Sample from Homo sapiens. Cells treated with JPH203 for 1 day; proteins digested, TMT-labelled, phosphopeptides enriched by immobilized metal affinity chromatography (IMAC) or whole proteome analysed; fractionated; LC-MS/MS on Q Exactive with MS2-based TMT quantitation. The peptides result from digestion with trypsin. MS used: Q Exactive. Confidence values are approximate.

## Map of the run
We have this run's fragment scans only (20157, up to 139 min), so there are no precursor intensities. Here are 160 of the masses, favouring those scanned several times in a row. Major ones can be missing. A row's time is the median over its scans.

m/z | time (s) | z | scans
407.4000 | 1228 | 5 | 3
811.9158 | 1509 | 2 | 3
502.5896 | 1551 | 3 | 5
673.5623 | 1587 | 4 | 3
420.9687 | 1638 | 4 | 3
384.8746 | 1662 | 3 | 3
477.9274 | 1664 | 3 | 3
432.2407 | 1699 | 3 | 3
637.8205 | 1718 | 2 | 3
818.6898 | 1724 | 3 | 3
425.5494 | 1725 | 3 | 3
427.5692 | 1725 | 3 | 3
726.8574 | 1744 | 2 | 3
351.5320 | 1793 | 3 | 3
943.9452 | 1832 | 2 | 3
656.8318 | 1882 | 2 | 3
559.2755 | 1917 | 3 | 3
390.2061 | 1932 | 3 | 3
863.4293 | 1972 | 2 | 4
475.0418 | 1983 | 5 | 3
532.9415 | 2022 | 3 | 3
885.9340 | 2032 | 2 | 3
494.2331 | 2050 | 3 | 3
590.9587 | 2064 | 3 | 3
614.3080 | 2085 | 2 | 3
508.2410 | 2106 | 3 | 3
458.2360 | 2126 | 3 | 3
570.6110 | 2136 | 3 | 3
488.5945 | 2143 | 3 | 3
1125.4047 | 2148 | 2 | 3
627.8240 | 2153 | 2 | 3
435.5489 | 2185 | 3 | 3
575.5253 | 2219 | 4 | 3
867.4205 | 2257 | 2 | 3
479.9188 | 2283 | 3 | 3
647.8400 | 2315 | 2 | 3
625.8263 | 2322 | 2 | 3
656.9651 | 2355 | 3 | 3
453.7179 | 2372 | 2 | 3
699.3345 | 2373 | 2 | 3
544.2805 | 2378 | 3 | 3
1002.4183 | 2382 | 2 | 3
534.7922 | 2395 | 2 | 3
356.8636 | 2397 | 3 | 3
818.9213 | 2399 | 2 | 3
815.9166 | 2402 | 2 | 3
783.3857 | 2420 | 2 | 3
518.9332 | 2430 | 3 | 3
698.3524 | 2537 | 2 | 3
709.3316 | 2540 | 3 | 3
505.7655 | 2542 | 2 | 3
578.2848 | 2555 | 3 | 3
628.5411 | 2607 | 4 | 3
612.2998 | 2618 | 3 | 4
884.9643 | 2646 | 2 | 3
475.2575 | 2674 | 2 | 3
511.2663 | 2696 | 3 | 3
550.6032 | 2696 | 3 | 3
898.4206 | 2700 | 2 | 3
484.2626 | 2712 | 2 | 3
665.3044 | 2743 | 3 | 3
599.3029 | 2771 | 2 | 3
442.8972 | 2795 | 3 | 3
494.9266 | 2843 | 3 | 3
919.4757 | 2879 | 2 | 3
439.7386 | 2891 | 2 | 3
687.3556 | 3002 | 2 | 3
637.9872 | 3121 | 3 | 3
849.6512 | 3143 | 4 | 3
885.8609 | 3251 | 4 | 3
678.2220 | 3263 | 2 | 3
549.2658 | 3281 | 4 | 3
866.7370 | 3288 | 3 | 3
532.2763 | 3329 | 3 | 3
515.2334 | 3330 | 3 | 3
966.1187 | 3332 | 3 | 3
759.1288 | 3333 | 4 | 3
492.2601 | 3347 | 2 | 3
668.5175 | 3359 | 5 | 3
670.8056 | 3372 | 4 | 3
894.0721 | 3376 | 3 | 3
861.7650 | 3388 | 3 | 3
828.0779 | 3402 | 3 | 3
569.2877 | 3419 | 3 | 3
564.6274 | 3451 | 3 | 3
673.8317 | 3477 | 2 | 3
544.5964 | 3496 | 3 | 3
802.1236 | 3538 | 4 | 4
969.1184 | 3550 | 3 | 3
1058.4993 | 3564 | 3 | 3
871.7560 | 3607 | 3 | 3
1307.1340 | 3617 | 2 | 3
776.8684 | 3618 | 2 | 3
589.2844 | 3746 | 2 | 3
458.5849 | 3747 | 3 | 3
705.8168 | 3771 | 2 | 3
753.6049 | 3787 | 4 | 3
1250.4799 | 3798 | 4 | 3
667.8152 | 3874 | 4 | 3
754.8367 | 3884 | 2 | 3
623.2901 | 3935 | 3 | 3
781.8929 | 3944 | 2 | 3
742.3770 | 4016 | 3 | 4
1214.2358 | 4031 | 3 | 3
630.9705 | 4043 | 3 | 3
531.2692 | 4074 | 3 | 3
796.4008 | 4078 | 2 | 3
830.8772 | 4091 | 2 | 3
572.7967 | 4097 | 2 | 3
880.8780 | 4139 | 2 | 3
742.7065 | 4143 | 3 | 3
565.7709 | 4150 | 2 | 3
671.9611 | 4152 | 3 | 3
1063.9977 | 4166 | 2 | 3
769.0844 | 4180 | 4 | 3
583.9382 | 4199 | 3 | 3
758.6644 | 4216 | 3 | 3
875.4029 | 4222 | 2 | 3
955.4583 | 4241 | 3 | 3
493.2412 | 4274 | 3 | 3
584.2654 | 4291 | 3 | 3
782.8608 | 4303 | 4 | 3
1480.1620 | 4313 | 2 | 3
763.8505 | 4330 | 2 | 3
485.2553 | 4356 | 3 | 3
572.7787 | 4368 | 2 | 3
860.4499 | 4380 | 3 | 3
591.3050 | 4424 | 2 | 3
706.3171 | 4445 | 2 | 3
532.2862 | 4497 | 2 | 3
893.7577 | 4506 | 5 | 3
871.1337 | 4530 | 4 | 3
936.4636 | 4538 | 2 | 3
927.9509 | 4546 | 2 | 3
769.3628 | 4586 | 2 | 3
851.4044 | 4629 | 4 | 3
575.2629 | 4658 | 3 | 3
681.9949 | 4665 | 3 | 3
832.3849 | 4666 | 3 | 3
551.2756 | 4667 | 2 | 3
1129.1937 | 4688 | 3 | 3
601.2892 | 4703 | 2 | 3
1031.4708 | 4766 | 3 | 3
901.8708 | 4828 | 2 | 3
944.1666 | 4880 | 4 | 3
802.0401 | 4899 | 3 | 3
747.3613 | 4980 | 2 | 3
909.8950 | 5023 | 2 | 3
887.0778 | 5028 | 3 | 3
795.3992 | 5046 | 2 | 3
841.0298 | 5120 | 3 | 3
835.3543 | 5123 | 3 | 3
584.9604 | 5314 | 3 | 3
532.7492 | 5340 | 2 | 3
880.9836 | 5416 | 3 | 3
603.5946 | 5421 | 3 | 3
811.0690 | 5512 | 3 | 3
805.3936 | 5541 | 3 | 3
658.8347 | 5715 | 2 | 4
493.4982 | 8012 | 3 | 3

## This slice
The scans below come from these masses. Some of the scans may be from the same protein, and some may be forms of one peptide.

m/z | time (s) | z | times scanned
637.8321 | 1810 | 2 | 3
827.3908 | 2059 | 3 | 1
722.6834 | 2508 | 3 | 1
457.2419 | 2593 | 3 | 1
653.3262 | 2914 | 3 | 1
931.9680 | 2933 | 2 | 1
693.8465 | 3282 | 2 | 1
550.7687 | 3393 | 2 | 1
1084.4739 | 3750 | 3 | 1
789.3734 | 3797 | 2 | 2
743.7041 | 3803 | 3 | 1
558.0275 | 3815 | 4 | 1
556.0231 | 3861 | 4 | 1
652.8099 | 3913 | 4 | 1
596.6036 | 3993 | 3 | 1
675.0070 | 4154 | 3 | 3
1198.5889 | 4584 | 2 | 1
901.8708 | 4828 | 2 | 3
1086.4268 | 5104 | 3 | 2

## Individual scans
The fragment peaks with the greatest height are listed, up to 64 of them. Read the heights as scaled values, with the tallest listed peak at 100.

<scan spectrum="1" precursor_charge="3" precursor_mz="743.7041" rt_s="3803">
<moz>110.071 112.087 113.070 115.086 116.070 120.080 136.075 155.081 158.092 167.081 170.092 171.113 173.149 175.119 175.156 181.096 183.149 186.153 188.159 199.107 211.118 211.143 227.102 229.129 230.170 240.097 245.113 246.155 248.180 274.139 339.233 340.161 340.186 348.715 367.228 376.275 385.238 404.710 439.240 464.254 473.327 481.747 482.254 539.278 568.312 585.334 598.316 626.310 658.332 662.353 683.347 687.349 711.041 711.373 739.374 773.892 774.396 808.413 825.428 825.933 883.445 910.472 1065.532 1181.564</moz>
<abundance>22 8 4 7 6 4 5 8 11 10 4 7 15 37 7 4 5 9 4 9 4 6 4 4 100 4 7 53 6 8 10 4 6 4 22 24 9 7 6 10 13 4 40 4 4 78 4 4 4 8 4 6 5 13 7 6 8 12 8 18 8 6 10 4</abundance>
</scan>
Best candidate: (tmt)-HN(deam)GSLS(ph)PGLEARDPLEAR
Conf.: 90%
Close rivals: none
Source protein: 182 kDa tankyrase-1-binding protein (TNKS1BP1, Q9C0C2)
Labelled peaks: 175.119 [y1+]; 246.155 [y2+]; 585.334 [y5+]; 464.254 [y8++]; 662.353 [y12++]; 367.228 [b1+]; 482.254 [b2+]; 539.278 [b3+]; 626.310 [b4+]; 158.092 [y1-NH3+]; 229.129 [y2-NH3+]; 568.312 [y5-NH3+]; 910.472 [y8-NH3+]; 825.428 [y16-H3PO4++]; 808.413 [b6-H3PO4+]; 404.710 [b6-H3PO4++]; 481.747 [b8-H3PO4++]; 773.892 [b13-H3PO4++]; 339.233 [a1+]; 598.316 [a4+]; 711.041 [parent-H3PO4+++]; 155.081 [int PG]; 171.113 [int GL]; 183.149 [int PL-CO]; 211.143 [int PL]; 340.186 [int PLE]; 110.071 [imm. H]; 112.087 [imm. R-NH3]; 230.170 [cleaved tag]; 774.396 [b13-H3PO4++ isotope]

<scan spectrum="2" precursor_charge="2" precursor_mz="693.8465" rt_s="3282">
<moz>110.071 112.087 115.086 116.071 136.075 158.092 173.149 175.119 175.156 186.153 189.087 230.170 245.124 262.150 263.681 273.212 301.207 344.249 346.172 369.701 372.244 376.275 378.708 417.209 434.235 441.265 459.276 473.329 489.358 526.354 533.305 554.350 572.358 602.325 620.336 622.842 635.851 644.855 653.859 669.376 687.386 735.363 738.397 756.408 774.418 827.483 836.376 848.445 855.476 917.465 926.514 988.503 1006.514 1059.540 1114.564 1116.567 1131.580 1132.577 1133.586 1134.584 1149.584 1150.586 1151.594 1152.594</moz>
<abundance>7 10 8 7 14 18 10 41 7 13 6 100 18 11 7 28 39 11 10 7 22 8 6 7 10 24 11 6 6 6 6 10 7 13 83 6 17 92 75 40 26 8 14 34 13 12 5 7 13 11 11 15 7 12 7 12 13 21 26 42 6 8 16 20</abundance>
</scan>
Best candidate: (tmt)-AAS(ph)LDSVATSR
Conf.: 95%
Close rivals: none
Source protein: Angiomotin-like protein 2 (AMOTL2, Q9Y2J4)
Labelled peaks: 175.119 [y1+]; 262.150 [y2+]; 434.235 [y4+]; 533.305 [y5+]; 620.336 [y6+]; 735.363 [y7+]; 848.445 [y8+]; 301.207 [b1+]; 372.244 [b2+]; 158.092 [y1-NH3+]; 245.124 [y2-NH3+]; 346.172 [y3-NH3+]; 417.209 [y4-NH3+]; 602.325 [y6-H2O+]; 917.465 [y9-H3PO4+]; 988.503 [y10-H3PO4+]; 441.265 [b3-H3PO4+]; 554.350 [b4-H3PO4+]; 669.376 [b5-H3PO4+]; 756.408 [b6-H3PO4+]; 836.376 [b6-H2O+]; 855.476 [b7-H3PO4+]; 926.514 [b8-H3PO4+]; 273.212 [a1+]; 344.249 [a2+]; 644.855 [parent-H3PO4++]; 189.087 [int TS]; 112.087 [imm. R-NH3]; 230.170 [cleaved tag]

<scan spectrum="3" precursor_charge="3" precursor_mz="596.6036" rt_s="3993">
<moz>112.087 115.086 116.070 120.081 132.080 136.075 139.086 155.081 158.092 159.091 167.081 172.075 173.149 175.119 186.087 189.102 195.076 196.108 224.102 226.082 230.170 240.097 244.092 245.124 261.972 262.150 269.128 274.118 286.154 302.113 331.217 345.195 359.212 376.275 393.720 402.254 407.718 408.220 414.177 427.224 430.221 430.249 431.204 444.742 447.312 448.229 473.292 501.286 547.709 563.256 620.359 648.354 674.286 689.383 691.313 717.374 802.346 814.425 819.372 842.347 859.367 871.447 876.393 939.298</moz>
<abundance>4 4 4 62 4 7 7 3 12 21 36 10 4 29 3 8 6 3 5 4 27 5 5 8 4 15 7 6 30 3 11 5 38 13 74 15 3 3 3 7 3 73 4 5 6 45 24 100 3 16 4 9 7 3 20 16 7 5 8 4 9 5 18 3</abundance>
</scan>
Best candidate: (tmt)-EAAFS(ph)PGQQDWSR
Conf.: 99%
Close rivals: none
Source protein: 182 kDa tankyrase-1-binding protein (TNKS1BP1, Q9C0C2)
Labelled peaks: 175.119 [y1+]; 262.150 [y2+]; 448.229 [y3+]; 563.256 [y4+]; 691.313 [y5+]; 819.372 [y6+]; 876.393 [y7+]; 359.212 [b1+]; 430.249 [b2+]; 501.286 [b3+]; 648.354 [b4+]; 158.092 [y1-NH3+]; 245.124 [y2-NH3+]; 430.221 [y3-H2O+]; 431.204 [y3-NH3+]; 674.286 [y5-NH3+]; 802.346 [y6-NH3+]; 859.367 [y7-NH3+]; 717.374 [b5-H3PO4+]; 814.425 [b6-H3PO4+]; 871.447 [b7-H3PO4+]; 331.217 [a1+]; 402.254 [a2+]; 473.292 [a3+]; 620.359 [a4+]; 155.081 [int PG]; 186.087 [int GQ]; 244.092 [int QD]; 274.118 [int WS]; 302.113 [int DW]; 112.087 [imm. R-NH3]; 120.081 [imm. F]; 159.091 [imm. W]; 230.170 [cleaved tag]

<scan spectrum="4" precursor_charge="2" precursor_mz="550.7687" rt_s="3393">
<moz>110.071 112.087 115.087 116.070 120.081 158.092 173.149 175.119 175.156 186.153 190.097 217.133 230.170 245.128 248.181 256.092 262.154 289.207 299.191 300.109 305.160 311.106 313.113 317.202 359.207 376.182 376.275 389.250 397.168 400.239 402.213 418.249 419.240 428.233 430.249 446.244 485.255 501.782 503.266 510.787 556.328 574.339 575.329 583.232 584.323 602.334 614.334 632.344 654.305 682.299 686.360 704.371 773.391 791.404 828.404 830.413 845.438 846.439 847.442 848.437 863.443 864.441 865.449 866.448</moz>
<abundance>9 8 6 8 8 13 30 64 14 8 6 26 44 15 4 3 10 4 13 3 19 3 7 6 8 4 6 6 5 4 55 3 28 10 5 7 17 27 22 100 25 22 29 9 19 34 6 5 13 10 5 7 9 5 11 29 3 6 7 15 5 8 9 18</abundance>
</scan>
Best candidate: (tmt)-S(ph)EGVPFR
Conf.: 99%
Close rivals: none
Source protein: Ephrin type-A receptor 2 (EPHA2, P29317)
Labelled peaks: 175.119 [y1+]; 419.240 [y3+]; 575.329 [y5+]; 704.371 [y6+]; 397.168 [b1+]; 583.232 [b3+]; 682.299 [b4+]; 158.092 [y1-NH3+]; 305.160 [y2-NH3+]; 402.213 [y3-NH3+]; 686.360 [y6-H2O+]; 428.233 [b2-H3PO4+]; 485.255 [b3-H3PO4+]; 584.323 [b4-H3PO4+]; 654.305 [a4+]; 501.782 [parent-H3PO4++]; 112.087 [imm. R-NH3]; 120.081 [imm. F]; 230.170 [cleaved tag]

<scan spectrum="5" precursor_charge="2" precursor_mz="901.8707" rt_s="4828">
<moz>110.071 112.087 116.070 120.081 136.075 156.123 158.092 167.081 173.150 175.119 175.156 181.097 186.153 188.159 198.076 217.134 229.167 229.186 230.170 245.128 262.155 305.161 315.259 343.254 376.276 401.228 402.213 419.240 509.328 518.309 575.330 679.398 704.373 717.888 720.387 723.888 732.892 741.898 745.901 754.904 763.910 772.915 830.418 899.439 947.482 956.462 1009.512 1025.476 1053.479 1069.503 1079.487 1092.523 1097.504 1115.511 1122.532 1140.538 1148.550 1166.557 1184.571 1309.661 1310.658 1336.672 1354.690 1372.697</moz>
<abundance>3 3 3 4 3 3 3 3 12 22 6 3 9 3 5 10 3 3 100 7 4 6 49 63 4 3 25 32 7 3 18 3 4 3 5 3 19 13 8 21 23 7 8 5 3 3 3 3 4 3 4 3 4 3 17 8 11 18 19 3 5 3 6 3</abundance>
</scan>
Compared with scan 4, this peptide measures about 702.20 Da heavier. Recurring here: scan 4's y1+, y3+, y5+ and y6+.
Best candidate: (tmt)-LPS(ph)TS(ph)GS(ph)EGVPFR
Conf.: 60%
Close rivals: (tmt)-LPS(ph)T(ph)SGS(ph)EGVPFR, 25%; (tmt)-LPS(ph)T(ph)S(ph)GSEGVPFR, 10%; (tmt)-LPST(ph)S(ph)GS(ph)EGVPFR, 5%
Same sequence; the site is what is uncertain.
Source protein: Ephrin type-A receptor 2 (EPHA2, P29317)
Labelled peaks (first sequence): 175.119 [y1+]; 419.240 [y3+]; 518.309 [y4+]; 575.330 [y5+]; 704.373 [y6+]; 343.254 [b1+]; 158.092 [y1-NH3+]; 305.161 [y2-NH3+]; 401.228 [y3-H2O+]; 402.213 [y3-NH3+]; 830.418 [y8-H3PO4+]; 509.328 [b3-H3PO4+]; 315.259 [a1+]; 112.087 [imm. R-NH3]; 120.081 [imm. F]; 230.170 [cleaved tag]

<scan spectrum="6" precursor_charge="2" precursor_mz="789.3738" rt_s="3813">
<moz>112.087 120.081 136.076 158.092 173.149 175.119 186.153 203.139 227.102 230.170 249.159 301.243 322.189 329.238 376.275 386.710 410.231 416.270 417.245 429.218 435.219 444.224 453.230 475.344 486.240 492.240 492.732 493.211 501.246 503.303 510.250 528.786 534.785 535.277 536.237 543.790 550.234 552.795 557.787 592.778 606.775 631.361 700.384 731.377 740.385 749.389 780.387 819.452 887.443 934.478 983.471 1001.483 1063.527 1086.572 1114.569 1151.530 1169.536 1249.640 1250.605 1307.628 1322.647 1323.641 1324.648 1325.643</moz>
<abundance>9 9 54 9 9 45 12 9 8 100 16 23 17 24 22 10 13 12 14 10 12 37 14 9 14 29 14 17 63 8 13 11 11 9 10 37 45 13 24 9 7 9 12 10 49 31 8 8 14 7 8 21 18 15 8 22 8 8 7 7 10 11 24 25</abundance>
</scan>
Best candidate: (tmt)-VSSQS(ph)FSEIER
Conf.: 95%
Close rivals: none
Source protein: ADP-ribosylation factor GTPase-activating protein 2 (ARFGAP2, Q8N6H7)
Labelled peaks: 175.119 [y1+]; 417.245 [y3+]; 780.387 [y6+]; 329.238 [b1+]; 416.270 [b2+]; 503.303 [b3+]; 631.361 [b4+]; 158.092 [y1-NH3+]; 1151.530 [y10-H3PO4+]; 700.384 [b5-H3PO4+]; 934.478 [b7-H3PO4+]; 1063.527 [b8-H3PO4+]; 301.243 [a1+]; 740.385 [parent-H3PO4++]; 112.087 [imm. R-NH3]; 120.081 [imm. F]; 230.170 [cleaved tag]

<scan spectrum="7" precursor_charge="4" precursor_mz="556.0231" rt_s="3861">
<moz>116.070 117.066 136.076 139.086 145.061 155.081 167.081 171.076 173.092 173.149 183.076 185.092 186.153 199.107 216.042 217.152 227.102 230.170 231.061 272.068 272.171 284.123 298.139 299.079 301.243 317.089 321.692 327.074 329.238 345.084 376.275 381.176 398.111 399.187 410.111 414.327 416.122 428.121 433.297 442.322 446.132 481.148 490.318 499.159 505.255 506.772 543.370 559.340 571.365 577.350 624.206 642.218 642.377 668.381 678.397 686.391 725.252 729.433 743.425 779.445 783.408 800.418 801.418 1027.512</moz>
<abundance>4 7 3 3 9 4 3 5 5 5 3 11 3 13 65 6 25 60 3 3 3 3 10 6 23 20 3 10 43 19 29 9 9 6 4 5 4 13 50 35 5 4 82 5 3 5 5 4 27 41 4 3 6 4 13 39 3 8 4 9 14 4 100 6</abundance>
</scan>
Best candidate: (tmt)-VLEDDPEAT(ph)YTTSGGK(tmt)
Conf.: 90%
Close rivals: (tmt)-VLEDDPEATY(ph)TTSGGK(tmt), 5%
Same sequence; the site is what is uncertain.
Source protein: Ephrin type-A receptor 2 (EPHA2, P29317)
Labelled peaks (first sequence): 376.275 [y1+]; 433.297 [y2+]; 217.152 [y2++]; 490.318 [y3+]; 577.350 [y4+]; 678.397 [y5+]; 779.445 [y6+]; 329.238 [b1+]; 442.322 [b2+]; 571.365 [b3+]; 686.391 [b4+]; 801.418 [b5+]; 1027.512 [b7+]; 559.340 [y4-H2O+]; 668.381 [b4-H2O+]; 783.408 [b5-H2O+]; 301.243 [a1+]; 414.327 [a2+]; 543.370 [a3+]; 117.066 [int SG-CO]; 145.061 [int SG]; 199.107 [int PE-CO]; 227.102 [int PE]; 231.061 [int DD]; 298.139 [int PEA]; 317.089 [int T(ph)Y-CO]; 327.074 [int T(ph)Y-H2O]; 345.084 [int T(ph)Y]; 398.111 [int AT(ph)Y-H2O]; 416.122 [int AT(ph)Y]; 428.121 [int T(ph)YT-H2O]; 446.132 [int T(ph)YT]; 642.218 [int PEAT(ph)Y]; 136.076 [imm. Y]; 230.170 [cleaved tag]

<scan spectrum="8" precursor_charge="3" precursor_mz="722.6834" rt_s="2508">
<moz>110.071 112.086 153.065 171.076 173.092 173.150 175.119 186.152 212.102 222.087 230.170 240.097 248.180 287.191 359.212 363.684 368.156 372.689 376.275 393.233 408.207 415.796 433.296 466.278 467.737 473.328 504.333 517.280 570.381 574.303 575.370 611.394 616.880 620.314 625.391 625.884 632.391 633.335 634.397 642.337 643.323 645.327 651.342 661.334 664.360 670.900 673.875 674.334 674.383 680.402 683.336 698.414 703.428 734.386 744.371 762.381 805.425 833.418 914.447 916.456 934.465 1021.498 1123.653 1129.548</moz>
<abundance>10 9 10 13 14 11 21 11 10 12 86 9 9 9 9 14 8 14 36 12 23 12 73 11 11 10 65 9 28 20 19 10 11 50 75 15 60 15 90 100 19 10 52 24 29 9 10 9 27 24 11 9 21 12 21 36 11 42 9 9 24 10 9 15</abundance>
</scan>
Best candidate: (tmt)-EGTGSTATSSSS(ph)TAGAAGK(tmt)
Conf.: 30%
Close rivals: (tmt)-EGTGSTATSSS(ph)STAGAAGK(tmt), 30%; (tmt)-EGTGSTATSS(ph)SSTAGAAGK(tmt), 25%; (tmt)-EGTGSTATSSSST(ph)AGAAGK(tmt), 15%
Same sequence; the site is what is uncertain.
Source protein: Eukaryotic translation initiation factor 3 subunit H (EIF3H, O15372)
Labelled peaks (first sequence): 376.275 [y1+]; 433.296 [y2+]; 504.333 [y3+]; 575.370 [y4+]; 632.391 [y5+]; 703.428 [y6+]; 359.212 [b1+]; 517.280 [b3+]; 574.303 [b4+]; 661.334 [b5+]; 762.381 [b6+]; 833.418 [b7+]; 934.465 [b8+]; 1021.498 [b9+]; 643.323 [b5-H2O+]; 744.371 [b6-H2O+]; 916.456 [b8-H2O+]; 633.335 [a5+]; 734.386 [a6+]; 805.425 [a7+]; 230.170 [cleaved tag]

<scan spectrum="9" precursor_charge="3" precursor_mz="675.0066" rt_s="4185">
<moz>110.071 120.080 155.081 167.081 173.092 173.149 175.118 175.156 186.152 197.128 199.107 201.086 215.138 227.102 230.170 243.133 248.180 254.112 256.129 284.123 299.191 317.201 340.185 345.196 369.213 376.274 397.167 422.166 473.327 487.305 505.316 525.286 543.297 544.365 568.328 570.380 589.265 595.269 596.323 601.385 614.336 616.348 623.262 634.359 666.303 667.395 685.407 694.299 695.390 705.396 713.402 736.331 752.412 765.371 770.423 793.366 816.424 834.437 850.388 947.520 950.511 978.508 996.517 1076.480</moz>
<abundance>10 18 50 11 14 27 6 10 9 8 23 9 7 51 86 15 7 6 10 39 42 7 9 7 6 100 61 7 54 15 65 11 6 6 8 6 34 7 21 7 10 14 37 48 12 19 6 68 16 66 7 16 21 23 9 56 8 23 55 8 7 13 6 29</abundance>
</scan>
Best candidate: (tmt)-S(ph)PEAVGPELEAEEK(tmt)
Conf.: 99%
Close rivals: none
Source protein: PWWP domain-containing protein 2A (PWWP2A, Q96N64)
Labelled peaks: 376.274 [y1+]; 505.316 [y2+]; 634.359 [y3+]; 705.396 [y4+]; 834.437 [y5+]; 947.520 [y6+]; 397.167 [b1+]; 623.262 [b3+]; 694.299 [b4+]; 793.366 [b5+]; 850.388 [b6+]; 1076.480 [b8+]; 487.305 [y2-H2O+]; 616.348 [y3-H2O+]; 816.424 [y5-H2O+]; 525.286 [b3-H3PO4+]; 596.323 [b4-H3PO4+]; 695.390 [b5-H3PO4+]; 752.412 [b6-H3PO4+]; 978.508 [b8-H3PO4+]; 595.269 [a3+]; 666.303 [a4+]; 765.371 [a5+]; 155.081 [int GP]; 173.092 [int EA-CO]; 199.107 [int PE-CO]; 201.086 [int EA]; 215.138 [int EL-CO]; 227.102 [int PE]; 243.133 [int EL]; 284.123 [int GPE]; 340.185 [int PEL]; 230.170 [cleaved tag]

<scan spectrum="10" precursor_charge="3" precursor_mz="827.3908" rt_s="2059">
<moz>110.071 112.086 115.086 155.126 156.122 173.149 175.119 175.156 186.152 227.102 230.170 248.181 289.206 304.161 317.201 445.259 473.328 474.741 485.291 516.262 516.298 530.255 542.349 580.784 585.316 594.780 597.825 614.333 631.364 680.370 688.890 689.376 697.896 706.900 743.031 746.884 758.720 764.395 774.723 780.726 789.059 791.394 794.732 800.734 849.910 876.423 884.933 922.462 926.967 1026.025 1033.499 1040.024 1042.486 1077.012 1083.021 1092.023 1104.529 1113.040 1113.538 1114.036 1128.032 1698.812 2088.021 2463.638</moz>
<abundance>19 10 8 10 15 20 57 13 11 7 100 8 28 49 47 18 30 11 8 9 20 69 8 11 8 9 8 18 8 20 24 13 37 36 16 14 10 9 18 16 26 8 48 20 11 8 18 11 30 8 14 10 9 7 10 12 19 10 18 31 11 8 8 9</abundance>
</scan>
Best candidate: (tmt)-SPAEC(cam)REEHSK(tmt)T(ph)PEER
Conf.: 80%
Close rivals: (tmt)-SPAEC(cam)REEHS(ph)K(tmt)TPEER, 5%
Same sequence; the site is what is uncertain.
Source protein: 182 kDa tankyrase-1-binding protein (TNKS1BP1, Q9C0C2)
Labelled peaks (first sequence): 175.119 [y1+]; 304.161 [y2+]; 530.255 [y4+]; 317.201 [b1+]; 485.291 [b3+]; 614.333 [b4+]; 594.780 [b8++]; 597.825 [y8-H3PO4++]; 884.933 [y12-H3PO4++]; 1033.499 [y15-H3PO4++]; 1042.486 [b7-NH3+]; 926.967 [b12-H3PO4++]; 1040.024 [b14-H3PO4++]; 1104.529 [b15-H3PO4++]; 289.206 [a1+]; 794.732 [parent-H3PO4+++]; 110.071 [imm. H]; 112.086 [imm. R-NH3]; 230.170 [cleaved tag]

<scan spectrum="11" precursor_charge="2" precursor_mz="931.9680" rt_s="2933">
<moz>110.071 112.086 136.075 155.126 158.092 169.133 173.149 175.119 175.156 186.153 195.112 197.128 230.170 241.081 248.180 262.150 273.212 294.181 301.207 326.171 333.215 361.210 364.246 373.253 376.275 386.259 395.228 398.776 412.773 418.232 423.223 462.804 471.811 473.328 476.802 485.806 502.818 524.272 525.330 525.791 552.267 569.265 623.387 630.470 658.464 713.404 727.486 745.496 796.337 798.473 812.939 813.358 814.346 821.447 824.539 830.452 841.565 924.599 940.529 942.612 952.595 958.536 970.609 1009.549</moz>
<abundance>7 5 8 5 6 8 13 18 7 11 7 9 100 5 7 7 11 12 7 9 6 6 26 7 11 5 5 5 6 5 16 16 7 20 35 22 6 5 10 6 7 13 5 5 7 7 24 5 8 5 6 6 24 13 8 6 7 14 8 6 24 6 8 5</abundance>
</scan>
Best candidate: unknown

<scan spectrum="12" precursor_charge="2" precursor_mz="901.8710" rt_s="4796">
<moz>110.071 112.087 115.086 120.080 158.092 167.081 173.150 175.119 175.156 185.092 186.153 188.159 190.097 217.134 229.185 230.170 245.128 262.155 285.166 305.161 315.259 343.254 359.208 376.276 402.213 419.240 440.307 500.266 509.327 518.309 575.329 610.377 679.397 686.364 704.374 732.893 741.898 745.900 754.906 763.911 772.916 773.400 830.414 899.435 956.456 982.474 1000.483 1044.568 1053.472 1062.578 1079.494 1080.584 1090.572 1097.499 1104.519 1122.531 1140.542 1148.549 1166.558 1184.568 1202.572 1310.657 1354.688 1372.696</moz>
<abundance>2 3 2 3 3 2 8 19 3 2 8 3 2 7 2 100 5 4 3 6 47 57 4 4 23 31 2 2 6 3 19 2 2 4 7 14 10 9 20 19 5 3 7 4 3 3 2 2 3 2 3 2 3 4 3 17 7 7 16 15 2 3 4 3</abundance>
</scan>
Compared with scan 4, the neutral mass is about 702.20 Da heavier. Recurring here: that scan's y1+, y3+, y5+ and y6+.
Best candidate: (tmt)-LPS(ph)TS(ph)GS(ph)EGVPFR
Conf.: 90%
Close rivals: (tmt)-LPST(ph)S(ph)GS(ph)EGVPFR, 5%
Same sequence; the site is what is uncertain.
Source protein: Ephrin type-A receptor 2 (EPHA2, P29317)
Labelled peaks (first sequence): 175.119 [y1+]; 419.240 [y3+]; 518.309 [y4+]; 575.329 [y5+]; 704.374 [y6+]; 343.254 [b1+]; 440.307 [b2+]; 158.092 [y1-NH3+]; 305.161 [y2-NH3+]; 402.213 [y3-NH3+]; 686.364 [y6-H2O+]; 773.400 [y7-H3PO4+]; 830.414 [y8-H3PO4+]; 509.327 [b3-H3PO4+]; 610.377 [b4-H3PO4+]; 315.259 [a1+]; 217.134 [int PF-CO]; 245.128 [int PF]; 112.087 [imm. R-NH3]; 120.080 [imm. F]; 230.170 [cleaved tag]

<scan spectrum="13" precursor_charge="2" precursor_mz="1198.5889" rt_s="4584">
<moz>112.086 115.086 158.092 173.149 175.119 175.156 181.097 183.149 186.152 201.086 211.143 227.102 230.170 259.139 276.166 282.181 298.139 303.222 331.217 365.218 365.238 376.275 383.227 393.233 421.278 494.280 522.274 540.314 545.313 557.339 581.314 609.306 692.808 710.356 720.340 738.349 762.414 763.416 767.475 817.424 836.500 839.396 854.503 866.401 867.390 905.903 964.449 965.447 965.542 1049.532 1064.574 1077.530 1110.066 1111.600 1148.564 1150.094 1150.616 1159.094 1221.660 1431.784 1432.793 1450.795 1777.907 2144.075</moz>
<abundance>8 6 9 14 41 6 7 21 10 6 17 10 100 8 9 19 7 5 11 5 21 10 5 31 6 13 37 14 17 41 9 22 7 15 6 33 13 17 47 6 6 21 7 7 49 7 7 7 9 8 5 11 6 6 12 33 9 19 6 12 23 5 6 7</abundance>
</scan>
Best candidate: (tmt)-YESQEPLAGQES(ph)PLPLATR selected as M+1
Conf.: 95%
Close rivals: none
Source protein: 182 kDa tankyrase-1-binding protein (TNKS1BP1, Q9C0C2)
Labelled peaks: 175.119 [y1+]; 276.166 [y2+]; 557.339 [y5+]; 767.475 [y7+]; 393.233 [b1+]; 522.274 [b2+]; 609.306 [b3+]; 866.401 [b5+]; 158.092 [y1-NH3+]; 259.139 [y2-NH3+]; 540.314 [y5-NH3+]; 836.500 [y8-H3PO4+]; 965.542 [y9-H3PO4+]; 1150.616 [y11-H3PO4+]; 1221.660 [y12-H3PO4+]; 1431.784 [y14-H3PO4+]; 720.340 [b4-NH3+]; 365.238 [a1+]; 494.280 [a2+]; 581.314 [a3+]; 282.181 [int PLA]; 383.227 [int PLAT]; 421.278 [int PLPL]; 112.086 [imm. R-NH3]; 230.170 [cleaved tag]; 1432.793 [y14-H3PO4+ isotope]

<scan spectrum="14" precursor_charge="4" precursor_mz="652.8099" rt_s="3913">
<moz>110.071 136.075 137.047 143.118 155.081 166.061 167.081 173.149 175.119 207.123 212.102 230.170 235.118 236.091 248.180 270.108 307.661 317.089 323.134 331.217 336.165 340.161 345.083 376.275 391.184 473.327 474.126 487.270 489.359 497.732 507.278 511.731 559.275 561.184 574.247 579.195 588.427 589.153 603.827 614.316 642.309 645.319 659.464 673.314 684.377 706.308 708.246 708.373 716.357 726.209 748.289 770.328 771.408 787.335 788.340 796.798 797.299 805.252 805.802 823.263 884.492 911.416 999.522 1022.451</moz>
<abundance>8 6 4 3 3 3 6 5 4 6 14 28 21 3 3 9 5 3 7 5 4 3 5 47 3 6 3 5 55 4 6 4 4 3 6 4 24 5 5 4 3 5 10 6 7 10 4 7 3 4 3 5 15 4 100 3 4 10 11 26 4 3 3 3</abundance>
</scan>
Best candidate: (tmt)-TY(ph)VDPHTY(ph)EDPNQAVLK(tmt)
Conf.: 65%
Close rivals: (tmt)-TY(ph)VDPHT(ph)YEDPNQAVLK(tmt), 35%
Same sequence; the site is what is uncertain.
Source protein: Ephrin type-A receptor 2 (EPHA2, P29317)
Labelled peaks (first sequence): 376.275 [y1+]; 489.359 [y2+]; 588.427 [y3+]; 659.464 [y4+]; 331.217 [b1+]; 574.247 [b2+]; 673.314 [b3+]; 788.340 [b4+]; 1022.451 [b6+]; 511.731 [b6++]; 748.289 [b9++]; 805.802 [b10++]; 770.328 [b4-H2O+]; 796.798 [b10-H2O++]; 645.319 [a3+]; 207.123 [int PH-CO]; 212.102 [int PN]; 235.118 [int PH]; 317.089 [int TY(ph)-CO]; 336.165 [int PHT]; 340.161 [int PNQ]; 345.083 [int TY(ph)]; 474.126 [int TY(ph)E]; 579.195 [int PHTY(ph)]; 589.153 [int TY(ph)ED]; 823.263 [int PHTY(ph)ED]; 110.071 [imm. H]; 136.075 [imm. Y]; 230.170 [cleaved tag]; 797.299 [b10-H2O++ isotope]

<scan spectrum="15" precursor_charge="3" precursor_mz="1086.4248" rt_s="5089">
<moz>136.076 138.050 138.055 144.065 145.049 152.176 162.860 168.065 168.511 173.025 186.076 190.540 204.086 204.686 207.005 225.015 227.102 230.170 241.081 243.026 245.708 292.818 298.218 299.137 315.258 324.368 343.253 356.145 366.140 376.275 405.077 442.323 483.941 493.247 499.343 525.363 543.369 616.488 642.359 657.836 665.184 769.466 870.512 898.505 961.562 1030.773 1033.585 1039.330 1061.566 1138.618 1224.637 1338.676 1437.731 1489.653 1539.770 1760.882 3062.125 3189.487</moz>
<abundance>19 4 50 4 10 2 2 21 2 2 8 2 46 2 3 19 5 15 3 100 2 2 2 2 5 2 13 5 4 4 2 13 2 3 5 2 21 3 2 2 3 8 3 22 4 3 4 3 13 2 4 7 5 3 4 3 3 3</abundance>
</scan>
Best candidate: not identified

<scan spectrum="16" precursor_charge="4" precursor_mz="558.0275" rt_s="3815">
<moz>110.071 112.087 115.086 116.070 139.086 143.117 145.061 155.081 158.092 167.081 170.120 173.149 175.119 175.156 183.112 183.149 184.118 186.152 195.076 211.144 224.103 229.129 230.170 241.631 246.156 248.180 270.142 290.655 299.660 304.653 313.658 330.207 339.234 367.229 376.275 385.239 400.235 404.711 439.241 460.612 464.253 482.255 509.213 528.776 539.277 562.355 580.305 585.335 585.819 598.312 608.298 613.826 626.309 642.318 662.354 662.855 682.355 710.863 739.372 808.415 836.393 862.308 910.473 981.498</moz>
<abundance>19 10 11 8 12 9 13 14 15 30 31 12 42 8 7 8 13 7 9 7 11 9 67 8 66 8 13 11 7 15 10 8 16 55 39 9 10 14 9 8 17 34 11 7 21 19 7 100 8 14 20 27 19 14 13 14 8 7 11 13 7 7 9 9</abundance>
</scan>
The same neutral mass as scan 1, at another charge and at about the same time. A modification may sit on another residue here, which would move the fragments between the two sites. Recurring here: that scan's b1+, b2+, b3+, y1+, y2+, y5+, y8++ and y12++.
Best candidate: (tmt)-HN(deam)GS(ph)LSPGLEARDPLEAR
Conf.: 90%
Close rivals: none
Source protein: 182 kDa tankyrase-1-binding protein (TNKS1BP1, Q9C0C2)
Labelled peaks: 175.119 [y1+]; 246.156 [y2+]; 585.335 [y5+]; 464.253 [y8++]; 528.776 [y9++]; 613.826 [y11++]; 662.354 [y12++]; 367.229 [b1+]; 184.118 [b1++]; 482.255 [b2+]; 241.631 [b2++]; 539.277 [b3+]; 270.142 [b3++]; 158.092 [y1-NH3+]; 229.129 [y2-NH3+]; 682.355 [y6-H2O+]; 910.473 [y8-NH3+]; 608.298 [b4-H3PO4+]; 304.653 [b4-H3PO4++]; 808.415 [b6-H3PO4+]; 404.711 [b6-H3PO4++]; 339.234 [a1+]; 155.081 [int PG]; 183.149 [int PL-CO]; 211.144 [int PL]; 110.071 [imm. H]; 112.087 [imm. R-NH3]; 230.170 [cleaved tag]; 662.855 [y12++ isotope]

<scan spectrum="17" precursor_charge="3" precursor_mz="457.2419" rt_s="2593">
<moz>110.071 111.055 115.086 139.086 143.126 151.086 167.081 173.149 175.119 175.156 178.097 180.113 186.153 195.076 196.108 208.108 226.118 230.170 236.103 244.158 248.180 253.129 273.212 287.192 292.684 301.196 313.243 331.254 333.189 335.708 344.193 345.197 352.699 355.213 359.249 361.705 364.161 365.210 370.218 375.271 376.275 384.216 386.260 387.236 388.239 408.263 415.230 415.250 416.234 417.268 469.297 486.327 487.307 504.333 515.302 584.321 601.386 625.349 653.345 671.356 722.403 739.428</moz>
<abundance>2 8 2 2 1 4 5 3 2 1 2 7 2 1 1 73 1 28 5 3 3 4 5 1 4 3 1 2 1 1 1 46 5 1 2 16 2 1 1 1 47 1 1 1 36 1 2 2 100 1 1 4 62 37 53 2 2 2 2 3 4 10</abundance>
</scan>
Best candidate: (tmt)-DAVSS(ph)PQK(tmt)
Conf.: 90%
Close rivals: (tmt)-DAVS(ph)SPQK(tmt), 10%
Same sequence; the site is what is uncertain.
Source protein: RNA polymerase II elongation factor ELL2 (ELL2, O00472)
Labelled peaks (first sequence): 376.275 [y1+]; 504.333 [y2+]; 601.386 [y3+]; 301.196 [y3++]; 345.197 [b1+]; 416.234 [b2+]; 515.302 [b3+]; 359.249 [y1-NH3+]; 486.327 [y2-H2O+]; 244.158 [y2-NH3++]; 292.684 [y3-NH3++]; 335.708 [y4-H3PO4++]; 584.321 [b4-H2O+]; 671.356 [b5-H3PO4+]; 388.239 [a2+]; 487.307 [a3+]; 226.118 [int PQ]; 230.170 [cleaved tag]

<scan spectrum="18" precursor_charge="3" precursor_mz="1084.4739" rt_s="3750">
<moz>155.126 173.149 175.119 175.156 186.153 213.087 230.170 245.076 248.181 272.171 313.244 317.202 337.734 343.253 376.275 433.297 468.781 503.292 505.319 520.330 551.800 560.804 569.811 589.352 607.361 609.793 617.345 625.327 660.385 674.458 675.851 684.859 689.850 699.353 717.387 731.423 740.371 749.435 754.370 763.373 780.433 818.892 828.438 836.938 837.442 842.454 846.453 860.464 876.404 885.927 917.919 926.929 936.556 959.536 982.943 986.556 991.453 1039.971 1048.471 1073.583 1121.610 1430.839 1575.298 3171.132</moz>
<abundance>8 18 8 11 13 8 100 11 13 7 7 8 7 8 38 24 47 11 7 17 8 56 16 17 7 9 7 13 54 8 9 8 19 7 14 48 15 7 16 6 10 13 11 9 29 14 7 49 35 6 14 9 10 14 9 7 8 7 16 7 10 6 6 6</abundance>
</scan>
Best candidate: (tmt)-SK(tmt)FDS(ph)DEEEEDTENVEAAS(ph)SGK(tmt) selected as M+1
Conf.: 98%
Close rivals: none
Source protein: Arginine/serine-rich protein PNISR (PNISR, Q8TF01)
Labelled peaks: 376.275 [y1+]; 433.297 [y2+]; 520.330 [y3+]; 317.202 [b1+]; 674.458 [b2+]; 337.734 [b2++]; 936.556 [b4+]; 468.781 [b4++]; 609.793 [b6++]; 589.352 [y4-H3PO4+]; 660.385 [y5-H3PO4+]; 731.423 [y6-H3PO4+]; 860.464 [y7-H3PO4+]; 959.536 [y8-H3PO4+]; 1073.583 [y9-H3PO4+]; 503.292 [b5-H3PO4++]; 560.804 [b6-H3PO4++]; 625.327 [b7-H3PO4++]; 689.850 [b8-H3PO4++]; 754.370 [b9-H3PO4++]; 818.892 [b10-H3PO4++]; 876.404 [b11-H3PO4++]; 926.929 [b12-H3PO4++]; 991.453 [b13-H3PO4++]; 1048.471 [b14-H3PO4++]; 245.076 [int DE]; 230.170 [cleaved tag]

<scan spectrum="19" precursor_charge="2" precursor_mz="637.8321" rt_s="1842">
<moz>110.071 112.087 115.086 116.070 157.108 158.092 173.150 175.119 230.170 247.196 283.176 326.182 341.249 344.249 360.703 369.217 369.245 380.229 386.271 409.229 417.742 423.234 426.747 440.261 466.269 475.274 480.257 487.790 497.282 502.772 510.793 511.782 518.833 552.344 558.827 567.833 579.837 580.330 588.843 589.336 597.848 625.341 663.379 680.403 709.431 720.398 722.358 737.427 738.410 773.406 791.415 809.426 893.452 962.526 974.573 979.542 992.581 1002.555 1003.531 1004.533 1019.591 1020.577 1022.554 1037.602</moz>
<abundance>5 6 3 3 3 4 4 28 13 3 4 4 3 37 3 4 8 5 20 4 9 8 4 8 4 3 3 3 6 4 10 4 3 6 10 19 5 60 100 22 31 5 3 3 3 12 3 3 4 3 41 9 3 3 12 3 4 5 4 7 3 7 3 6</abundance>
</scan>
Best candidate: (tmt)-RPS(ph)QGPPAR
Conf.: 99%
Close rivals: none
Source protein: 182 kDa tankyrase-1-binding protein (TNKS1BP1, Q9C0C2)
Labelled peaks: 175.119 [y1+]; 440.261 [y4+]; 497.282 [y5+]; 625.341 [y6+]; 386.271 [b1+]; 157.108 [y1-H2O+]; 158.092 [y1-NH3+]; 326.182 [y3-NH3+]; 423.234 [y4-NH3+]; 480.257 [y5-NH3+]; 791.415 [y8-H3PO4+]; 552.344 [b3-H3PO4+]; 680.403 [b4-H3PO4+]; 737.427 [b5-H3PO4+]; 369.217 [b5-H3PO4++]; 417.742 [b6-H3PO4++]; 466.269 [b7-H3PO4++]; 588.843 [parent-H3PO4++]; 112.087 [imm. R-NH3]; 230.170 [cleaved tag]

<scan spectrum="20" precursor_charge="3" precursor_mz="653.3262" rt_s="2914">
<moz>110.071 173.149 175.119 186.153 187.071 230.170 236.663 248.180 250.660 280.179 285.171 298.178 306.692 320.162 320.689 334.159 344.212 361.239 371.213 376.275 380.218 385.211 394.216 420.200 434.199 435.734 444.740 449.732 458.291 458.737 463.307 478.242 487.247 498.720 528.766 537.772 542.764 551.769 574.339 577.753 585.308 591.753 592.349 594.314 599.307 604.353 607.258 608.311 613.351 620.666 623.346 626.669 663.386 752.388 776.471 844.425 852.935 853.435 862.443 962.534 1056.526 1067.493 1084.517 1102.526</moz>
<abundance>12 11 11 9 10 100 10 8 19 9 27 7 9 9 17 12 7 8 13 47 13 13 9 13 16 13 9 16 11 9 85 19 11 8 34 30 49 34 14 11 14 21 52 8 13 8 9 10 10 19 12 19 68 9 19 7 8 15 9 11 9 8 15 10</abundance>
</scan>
Best candidate: (tmt)-NRS(ph)AEEGELAESK(tmt)
Conf.: 99%
Close rivals: none
Source protein: 182 kDa tankyrase-1-binding protein (TNKS1BP1, Q9C0C2)
Labelled peaks: 376.275 [y1+]; 463.307 [y2+]; 592.349 [y3+]; 663.386 [y4+]; 776.471 [y5+]; 962.534 [y7+]; 344.212 [b1+]; 250.660 [b2++]; 334.159 [b3++]; 434.199 [b5++]; 498.720 [b6++]; 591.753 [b8++]; 574.339 [y3-H2O+]; 285.171 [b3-H3PO4++]; 320.689 [b4-H3PO4++]; 385.211 [b5-H3PO4++]; 449.732 [b6-H3PO4++]; 478.242 [b7-H3PO4++]; 1084.517 [b8-H3PO4+]; 542.764 [b8-H3PO4++]; 599.307 [b9-H3PO4++]; 620.666 [parent-H3PO4+++]; 187.071 [int EG]; 230.170 [cleaved tag]

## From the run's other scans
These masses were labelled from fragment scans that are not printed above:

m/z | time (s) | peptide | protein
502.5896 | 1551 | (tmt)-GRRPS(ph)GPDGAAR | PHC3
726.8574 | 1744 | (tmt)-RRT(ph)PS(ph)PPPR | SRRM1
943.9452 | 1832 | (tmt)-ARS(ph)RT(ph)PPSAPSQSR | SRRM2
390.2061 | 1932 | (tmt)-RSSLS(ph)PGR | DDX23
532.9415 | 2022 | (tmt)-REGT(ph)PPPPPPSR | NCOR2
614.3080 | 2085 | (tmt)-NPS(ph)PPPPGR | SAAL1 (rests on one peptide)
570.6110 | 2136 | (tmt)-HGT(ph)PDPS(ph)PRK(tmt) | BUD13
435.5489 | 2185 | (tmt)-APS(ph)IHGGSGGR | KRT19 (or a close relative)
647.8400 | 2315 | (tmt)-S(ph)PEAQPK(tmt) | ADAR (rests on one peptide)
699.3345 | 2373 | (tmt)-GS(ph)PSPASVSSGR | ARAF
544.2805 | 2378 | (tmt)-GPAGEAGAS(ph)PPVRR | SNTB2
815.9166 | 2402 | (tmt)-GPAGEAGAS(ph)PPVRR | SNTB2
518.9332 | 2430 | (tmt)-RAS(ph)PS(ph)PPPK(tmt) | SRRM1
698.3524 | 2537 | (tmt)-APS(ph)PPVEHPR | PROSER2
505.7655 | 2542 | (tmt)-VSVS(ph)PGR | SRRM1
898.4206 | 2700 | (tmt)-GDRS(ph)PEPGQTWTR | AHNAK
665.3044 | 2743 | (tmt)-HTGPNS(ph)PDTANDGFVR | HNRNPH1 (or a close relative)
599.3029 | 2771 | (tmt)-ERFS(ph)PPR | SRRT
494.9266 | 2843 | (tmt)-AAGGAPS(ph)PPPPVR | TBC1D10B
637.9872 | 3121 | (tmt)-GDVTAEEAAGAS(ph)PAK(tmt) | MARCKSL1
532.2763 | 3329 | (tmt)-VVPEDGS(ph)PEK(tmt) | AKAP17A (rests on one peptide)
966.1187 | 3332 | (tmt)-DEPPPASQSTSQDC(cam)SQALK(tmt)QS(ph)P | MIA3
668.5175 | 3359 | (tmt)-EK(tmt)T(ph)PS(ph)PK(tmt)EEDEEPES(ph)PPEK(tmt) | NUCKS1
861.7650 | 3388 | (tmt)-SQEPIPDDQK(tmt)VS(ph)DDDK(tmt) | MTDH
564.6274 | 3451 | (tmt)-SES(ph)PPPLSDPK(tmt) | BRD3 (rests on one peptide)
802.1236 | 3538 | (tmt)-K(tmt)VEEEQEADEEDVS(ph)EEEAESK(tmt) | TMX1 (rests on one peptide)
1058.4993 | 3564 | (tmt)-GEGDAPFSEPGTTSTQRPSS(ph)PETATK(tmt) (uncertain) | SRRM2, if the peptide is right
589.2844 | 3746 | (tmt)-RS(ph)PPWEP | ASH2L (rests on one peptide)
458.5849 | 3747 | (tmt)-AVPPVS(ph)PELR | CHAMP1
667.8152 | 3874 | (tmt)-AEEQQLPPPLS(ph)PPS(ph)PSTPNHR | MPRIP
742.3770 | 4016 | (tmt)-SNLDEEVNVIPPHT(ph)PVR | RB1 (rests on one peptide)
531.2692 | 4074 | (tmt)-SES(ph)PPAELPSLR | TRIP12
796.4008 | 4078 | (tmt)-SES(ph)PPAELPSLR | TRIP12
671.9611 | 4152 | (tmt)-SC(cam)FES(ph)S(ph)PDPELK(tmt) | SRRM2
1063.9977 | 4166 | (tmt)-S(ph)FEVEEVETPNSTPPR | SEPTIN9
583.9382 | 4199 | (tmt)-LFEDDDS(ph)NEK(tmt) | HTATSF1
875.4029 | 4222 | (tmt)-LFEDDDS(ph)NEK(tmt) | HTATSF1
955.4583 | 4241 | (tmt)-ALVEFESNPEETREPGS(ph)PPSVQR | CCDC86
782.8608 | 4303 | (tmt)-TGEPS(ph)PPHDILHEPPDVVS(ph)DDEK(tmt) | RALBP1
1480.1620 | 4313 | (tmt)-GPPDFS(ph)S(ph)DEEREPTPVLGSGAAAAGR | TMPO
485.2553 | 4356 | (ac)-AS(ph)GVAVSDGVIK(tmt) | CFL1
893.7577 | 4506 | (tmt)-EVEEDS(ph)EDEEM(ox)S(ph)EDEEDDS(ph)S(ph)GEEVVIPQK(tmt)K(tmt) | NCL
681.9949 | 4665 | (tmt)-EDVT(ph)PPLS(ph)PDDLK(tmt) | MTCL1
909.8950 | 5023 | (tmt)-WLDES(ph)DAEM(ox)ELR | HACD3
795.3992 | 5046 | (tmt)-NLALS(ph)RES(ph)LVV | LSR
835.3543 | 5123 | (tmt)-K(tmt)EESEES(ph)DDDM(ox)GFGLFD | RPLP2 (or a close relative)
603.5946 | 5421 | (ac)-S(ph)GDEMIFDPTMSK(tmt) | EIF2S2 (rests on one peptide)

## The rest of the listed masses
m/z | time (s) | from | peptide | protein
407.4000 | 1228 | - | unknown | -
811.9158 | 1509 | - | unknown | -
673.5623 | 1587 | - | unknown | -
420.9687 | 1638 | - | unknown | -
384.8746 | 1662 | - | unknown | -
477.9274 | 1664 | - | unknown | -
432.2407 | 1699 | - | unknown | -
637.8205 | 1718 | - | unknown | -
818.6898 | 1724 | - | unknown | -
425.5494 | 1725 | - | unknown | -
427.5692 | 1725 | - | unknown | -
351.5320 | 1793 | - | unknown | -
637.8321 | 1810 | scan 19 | (tmt)-RPS(ph)QGPPAR | TNKS1BP1
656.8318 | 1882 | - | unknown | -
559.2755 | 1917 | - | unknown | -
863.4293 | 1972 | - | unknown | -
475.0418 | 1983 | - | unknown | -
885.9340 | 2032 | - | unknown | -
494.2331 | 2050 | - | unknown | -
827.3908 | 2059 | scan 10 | (tmt)-SPAEC(cam)REEHSK(tmt)T(ph)PEER (site uncertain) | TNKS1BP1
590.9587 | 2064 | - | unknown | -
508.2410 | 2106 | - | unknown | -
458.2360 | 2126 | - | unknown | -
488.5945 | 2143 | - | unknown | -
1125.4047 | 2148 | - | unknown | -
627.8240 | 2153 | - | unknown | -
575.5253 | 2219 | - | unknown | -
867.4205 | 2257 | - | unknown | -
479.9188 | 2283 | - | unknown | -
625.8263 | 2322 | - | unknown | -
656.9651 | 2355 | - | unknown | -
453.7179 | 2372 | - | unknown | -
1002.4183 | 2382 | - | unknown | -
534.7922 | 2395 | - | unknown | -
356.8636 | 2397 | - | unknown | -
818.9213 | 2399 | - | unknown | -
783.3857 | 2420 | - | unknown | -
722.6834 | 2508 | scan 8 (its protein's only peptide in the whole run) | (tmt)-EGTGSTATSSSS(ph)TAGAAGK(tmt) (site uncertain) | EIF3H (rests on one peptide)
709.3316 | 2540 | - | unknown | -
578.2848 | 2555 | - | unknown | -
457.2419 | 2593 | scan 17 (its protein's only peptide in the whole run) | (tmt)-DAVSS(ph)PQK(tmt) (site uncertain) | ELL2 (rests on one peptide)
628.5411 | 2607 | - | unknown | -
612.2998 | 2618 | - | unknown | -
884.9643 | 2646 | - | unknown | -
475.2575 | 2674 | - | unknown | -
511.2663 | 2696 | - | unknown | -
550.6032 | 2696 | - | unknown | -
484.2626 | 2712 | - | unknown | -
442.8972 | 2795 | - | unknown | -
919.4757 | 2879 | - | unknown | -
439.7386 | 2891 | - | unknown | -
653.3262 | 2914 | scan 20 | (tmt)-NRS(ph)AEEGELAESK(tmt) | TNKS1BP1
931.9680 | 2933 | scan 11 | unknown | -
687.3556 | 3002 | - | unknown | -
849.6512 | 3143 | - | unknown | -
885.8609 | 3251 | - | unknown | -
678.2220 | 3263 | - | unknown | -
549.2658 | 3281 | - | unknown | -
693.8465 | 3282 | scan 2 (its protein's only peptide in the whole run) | (tmt)-AAS(ph)LDSVATSR | AMOTL2 (rests on one peptide)
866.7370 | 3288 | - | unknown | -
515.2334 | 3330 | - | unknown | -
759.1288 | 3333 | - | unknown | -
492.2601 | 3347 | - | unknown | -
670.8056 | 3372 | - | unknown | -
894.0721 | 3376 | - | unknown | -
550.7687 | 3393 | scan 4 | (tmt)-S(ph)EGVPFR | EPHA2
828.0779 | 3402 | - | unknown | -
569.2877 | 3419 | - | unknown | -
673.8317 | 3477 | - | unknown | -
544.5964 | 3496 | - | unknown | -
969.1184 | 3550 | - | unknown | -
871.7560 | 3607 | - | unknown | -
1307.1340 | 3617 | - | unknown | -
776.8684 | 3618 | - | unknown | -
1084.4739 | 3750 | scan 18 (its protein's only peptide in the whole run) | (tmt)-SK(tmt)FDS(ph)DEEEEDTENVEAAS(ph)SGK(tmt) selected as M+1 | PNISR (rests on one peptide)
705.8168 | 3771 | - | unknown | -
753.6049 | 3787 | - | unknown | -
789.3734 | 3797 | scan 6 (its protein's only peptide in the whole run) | (tmt)-VSSQS(ph)FSEIER | ARFGAP2 (rests on one peptide)
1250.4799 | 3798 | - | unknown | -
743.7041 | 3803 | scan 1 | (tmt)-HN(deam)GSLS(ph)PGLEARDPLEAR | TNKS1BP1
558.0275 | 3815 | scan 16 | (tmt)-HN(deam)GS(ph)LSPGLEARDPLEAR | TNKS1BP1
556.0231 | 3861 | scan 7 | (tmt)-VLEDDPEAT(ph)YTTSGGK(tmt) (site uncertain) | EPHA2
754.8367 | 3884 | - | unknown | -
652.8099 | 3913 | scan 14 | (tmt)-TY(ph)VDPHTY(ph)EDPNQAVLK(tmt) (site uncertain) | EPHA2
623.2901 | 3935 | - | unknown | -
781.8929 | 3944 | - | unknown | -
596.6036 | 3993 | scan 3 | (tmt)-EAAFS(ph)PGQQDWSR | TNKS1BP1
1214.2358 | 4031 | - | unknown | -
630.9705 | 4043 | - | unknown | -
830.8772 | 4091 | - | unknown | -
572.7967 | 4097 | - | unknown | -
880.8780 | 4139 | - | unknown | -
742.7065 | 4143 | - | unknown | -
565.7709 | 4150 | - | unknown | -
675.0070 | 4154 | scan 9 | (tmt)-S(ph)PEAVGPELEAEEK(tmt) | PWWP2A
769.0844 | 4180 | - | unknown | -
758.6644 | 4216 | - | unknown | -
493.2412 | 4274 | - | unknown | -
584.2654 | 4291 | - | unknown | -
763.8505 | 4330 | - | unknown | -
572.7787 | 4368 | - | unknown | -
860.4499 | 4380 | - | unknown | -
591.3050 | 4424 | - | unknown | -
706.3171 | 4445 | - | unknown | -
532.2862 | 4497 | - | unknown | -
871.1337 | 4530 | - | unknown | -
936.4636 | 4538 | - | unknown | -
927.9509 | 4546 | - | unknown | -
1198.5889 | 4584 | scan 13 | (tmt)-YESQEPLAGQES(ph)PLPLATR selected as M+1 | TNKS1BP1
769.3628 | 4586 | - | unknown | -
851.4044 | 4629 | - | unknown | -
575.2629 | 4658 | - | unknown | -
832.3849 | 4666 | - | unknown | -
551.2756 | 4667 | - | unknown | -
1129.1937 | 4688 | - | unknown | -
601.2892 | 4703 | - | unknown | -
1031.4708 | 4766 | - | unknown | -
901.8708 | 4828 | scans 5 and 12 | (tmt)-LPS(ph)TS(ph)GS(ph)EGVPFR (site uncertain) | EPHA2
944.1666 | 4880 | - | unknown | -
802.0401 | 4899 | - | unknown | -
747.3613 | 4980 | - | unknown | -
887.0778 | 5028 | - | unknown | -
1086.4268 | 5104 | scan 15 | unknown | -
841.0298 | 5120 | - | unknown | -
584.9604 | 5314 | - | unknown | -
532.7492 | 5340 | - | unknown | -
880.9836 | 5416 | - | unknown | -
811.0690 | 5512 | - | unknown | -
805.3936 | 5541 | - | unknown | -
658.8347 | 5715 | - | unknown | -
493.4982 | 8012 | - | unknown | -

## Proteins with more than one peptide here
- Scans 1, 3, 10, 13, 16, 19 and 20: 6 peptides of 182 kDa tankyrase-1-binding protein (TNKS1BP1, Q9C0C2). These scans cover residues 228-243, 590-608, 1099-1111, 1380-1397, 1543-1551 and 1664-1676 of its 1729 residues.
- Scans 4, 5, 7, 12 and 14: 4 peptides of Ephrin type-A receptor 2 (EPHA2, P29317). These scans cover residues 587-603, 763-778 and 895-907 of its 976 residues.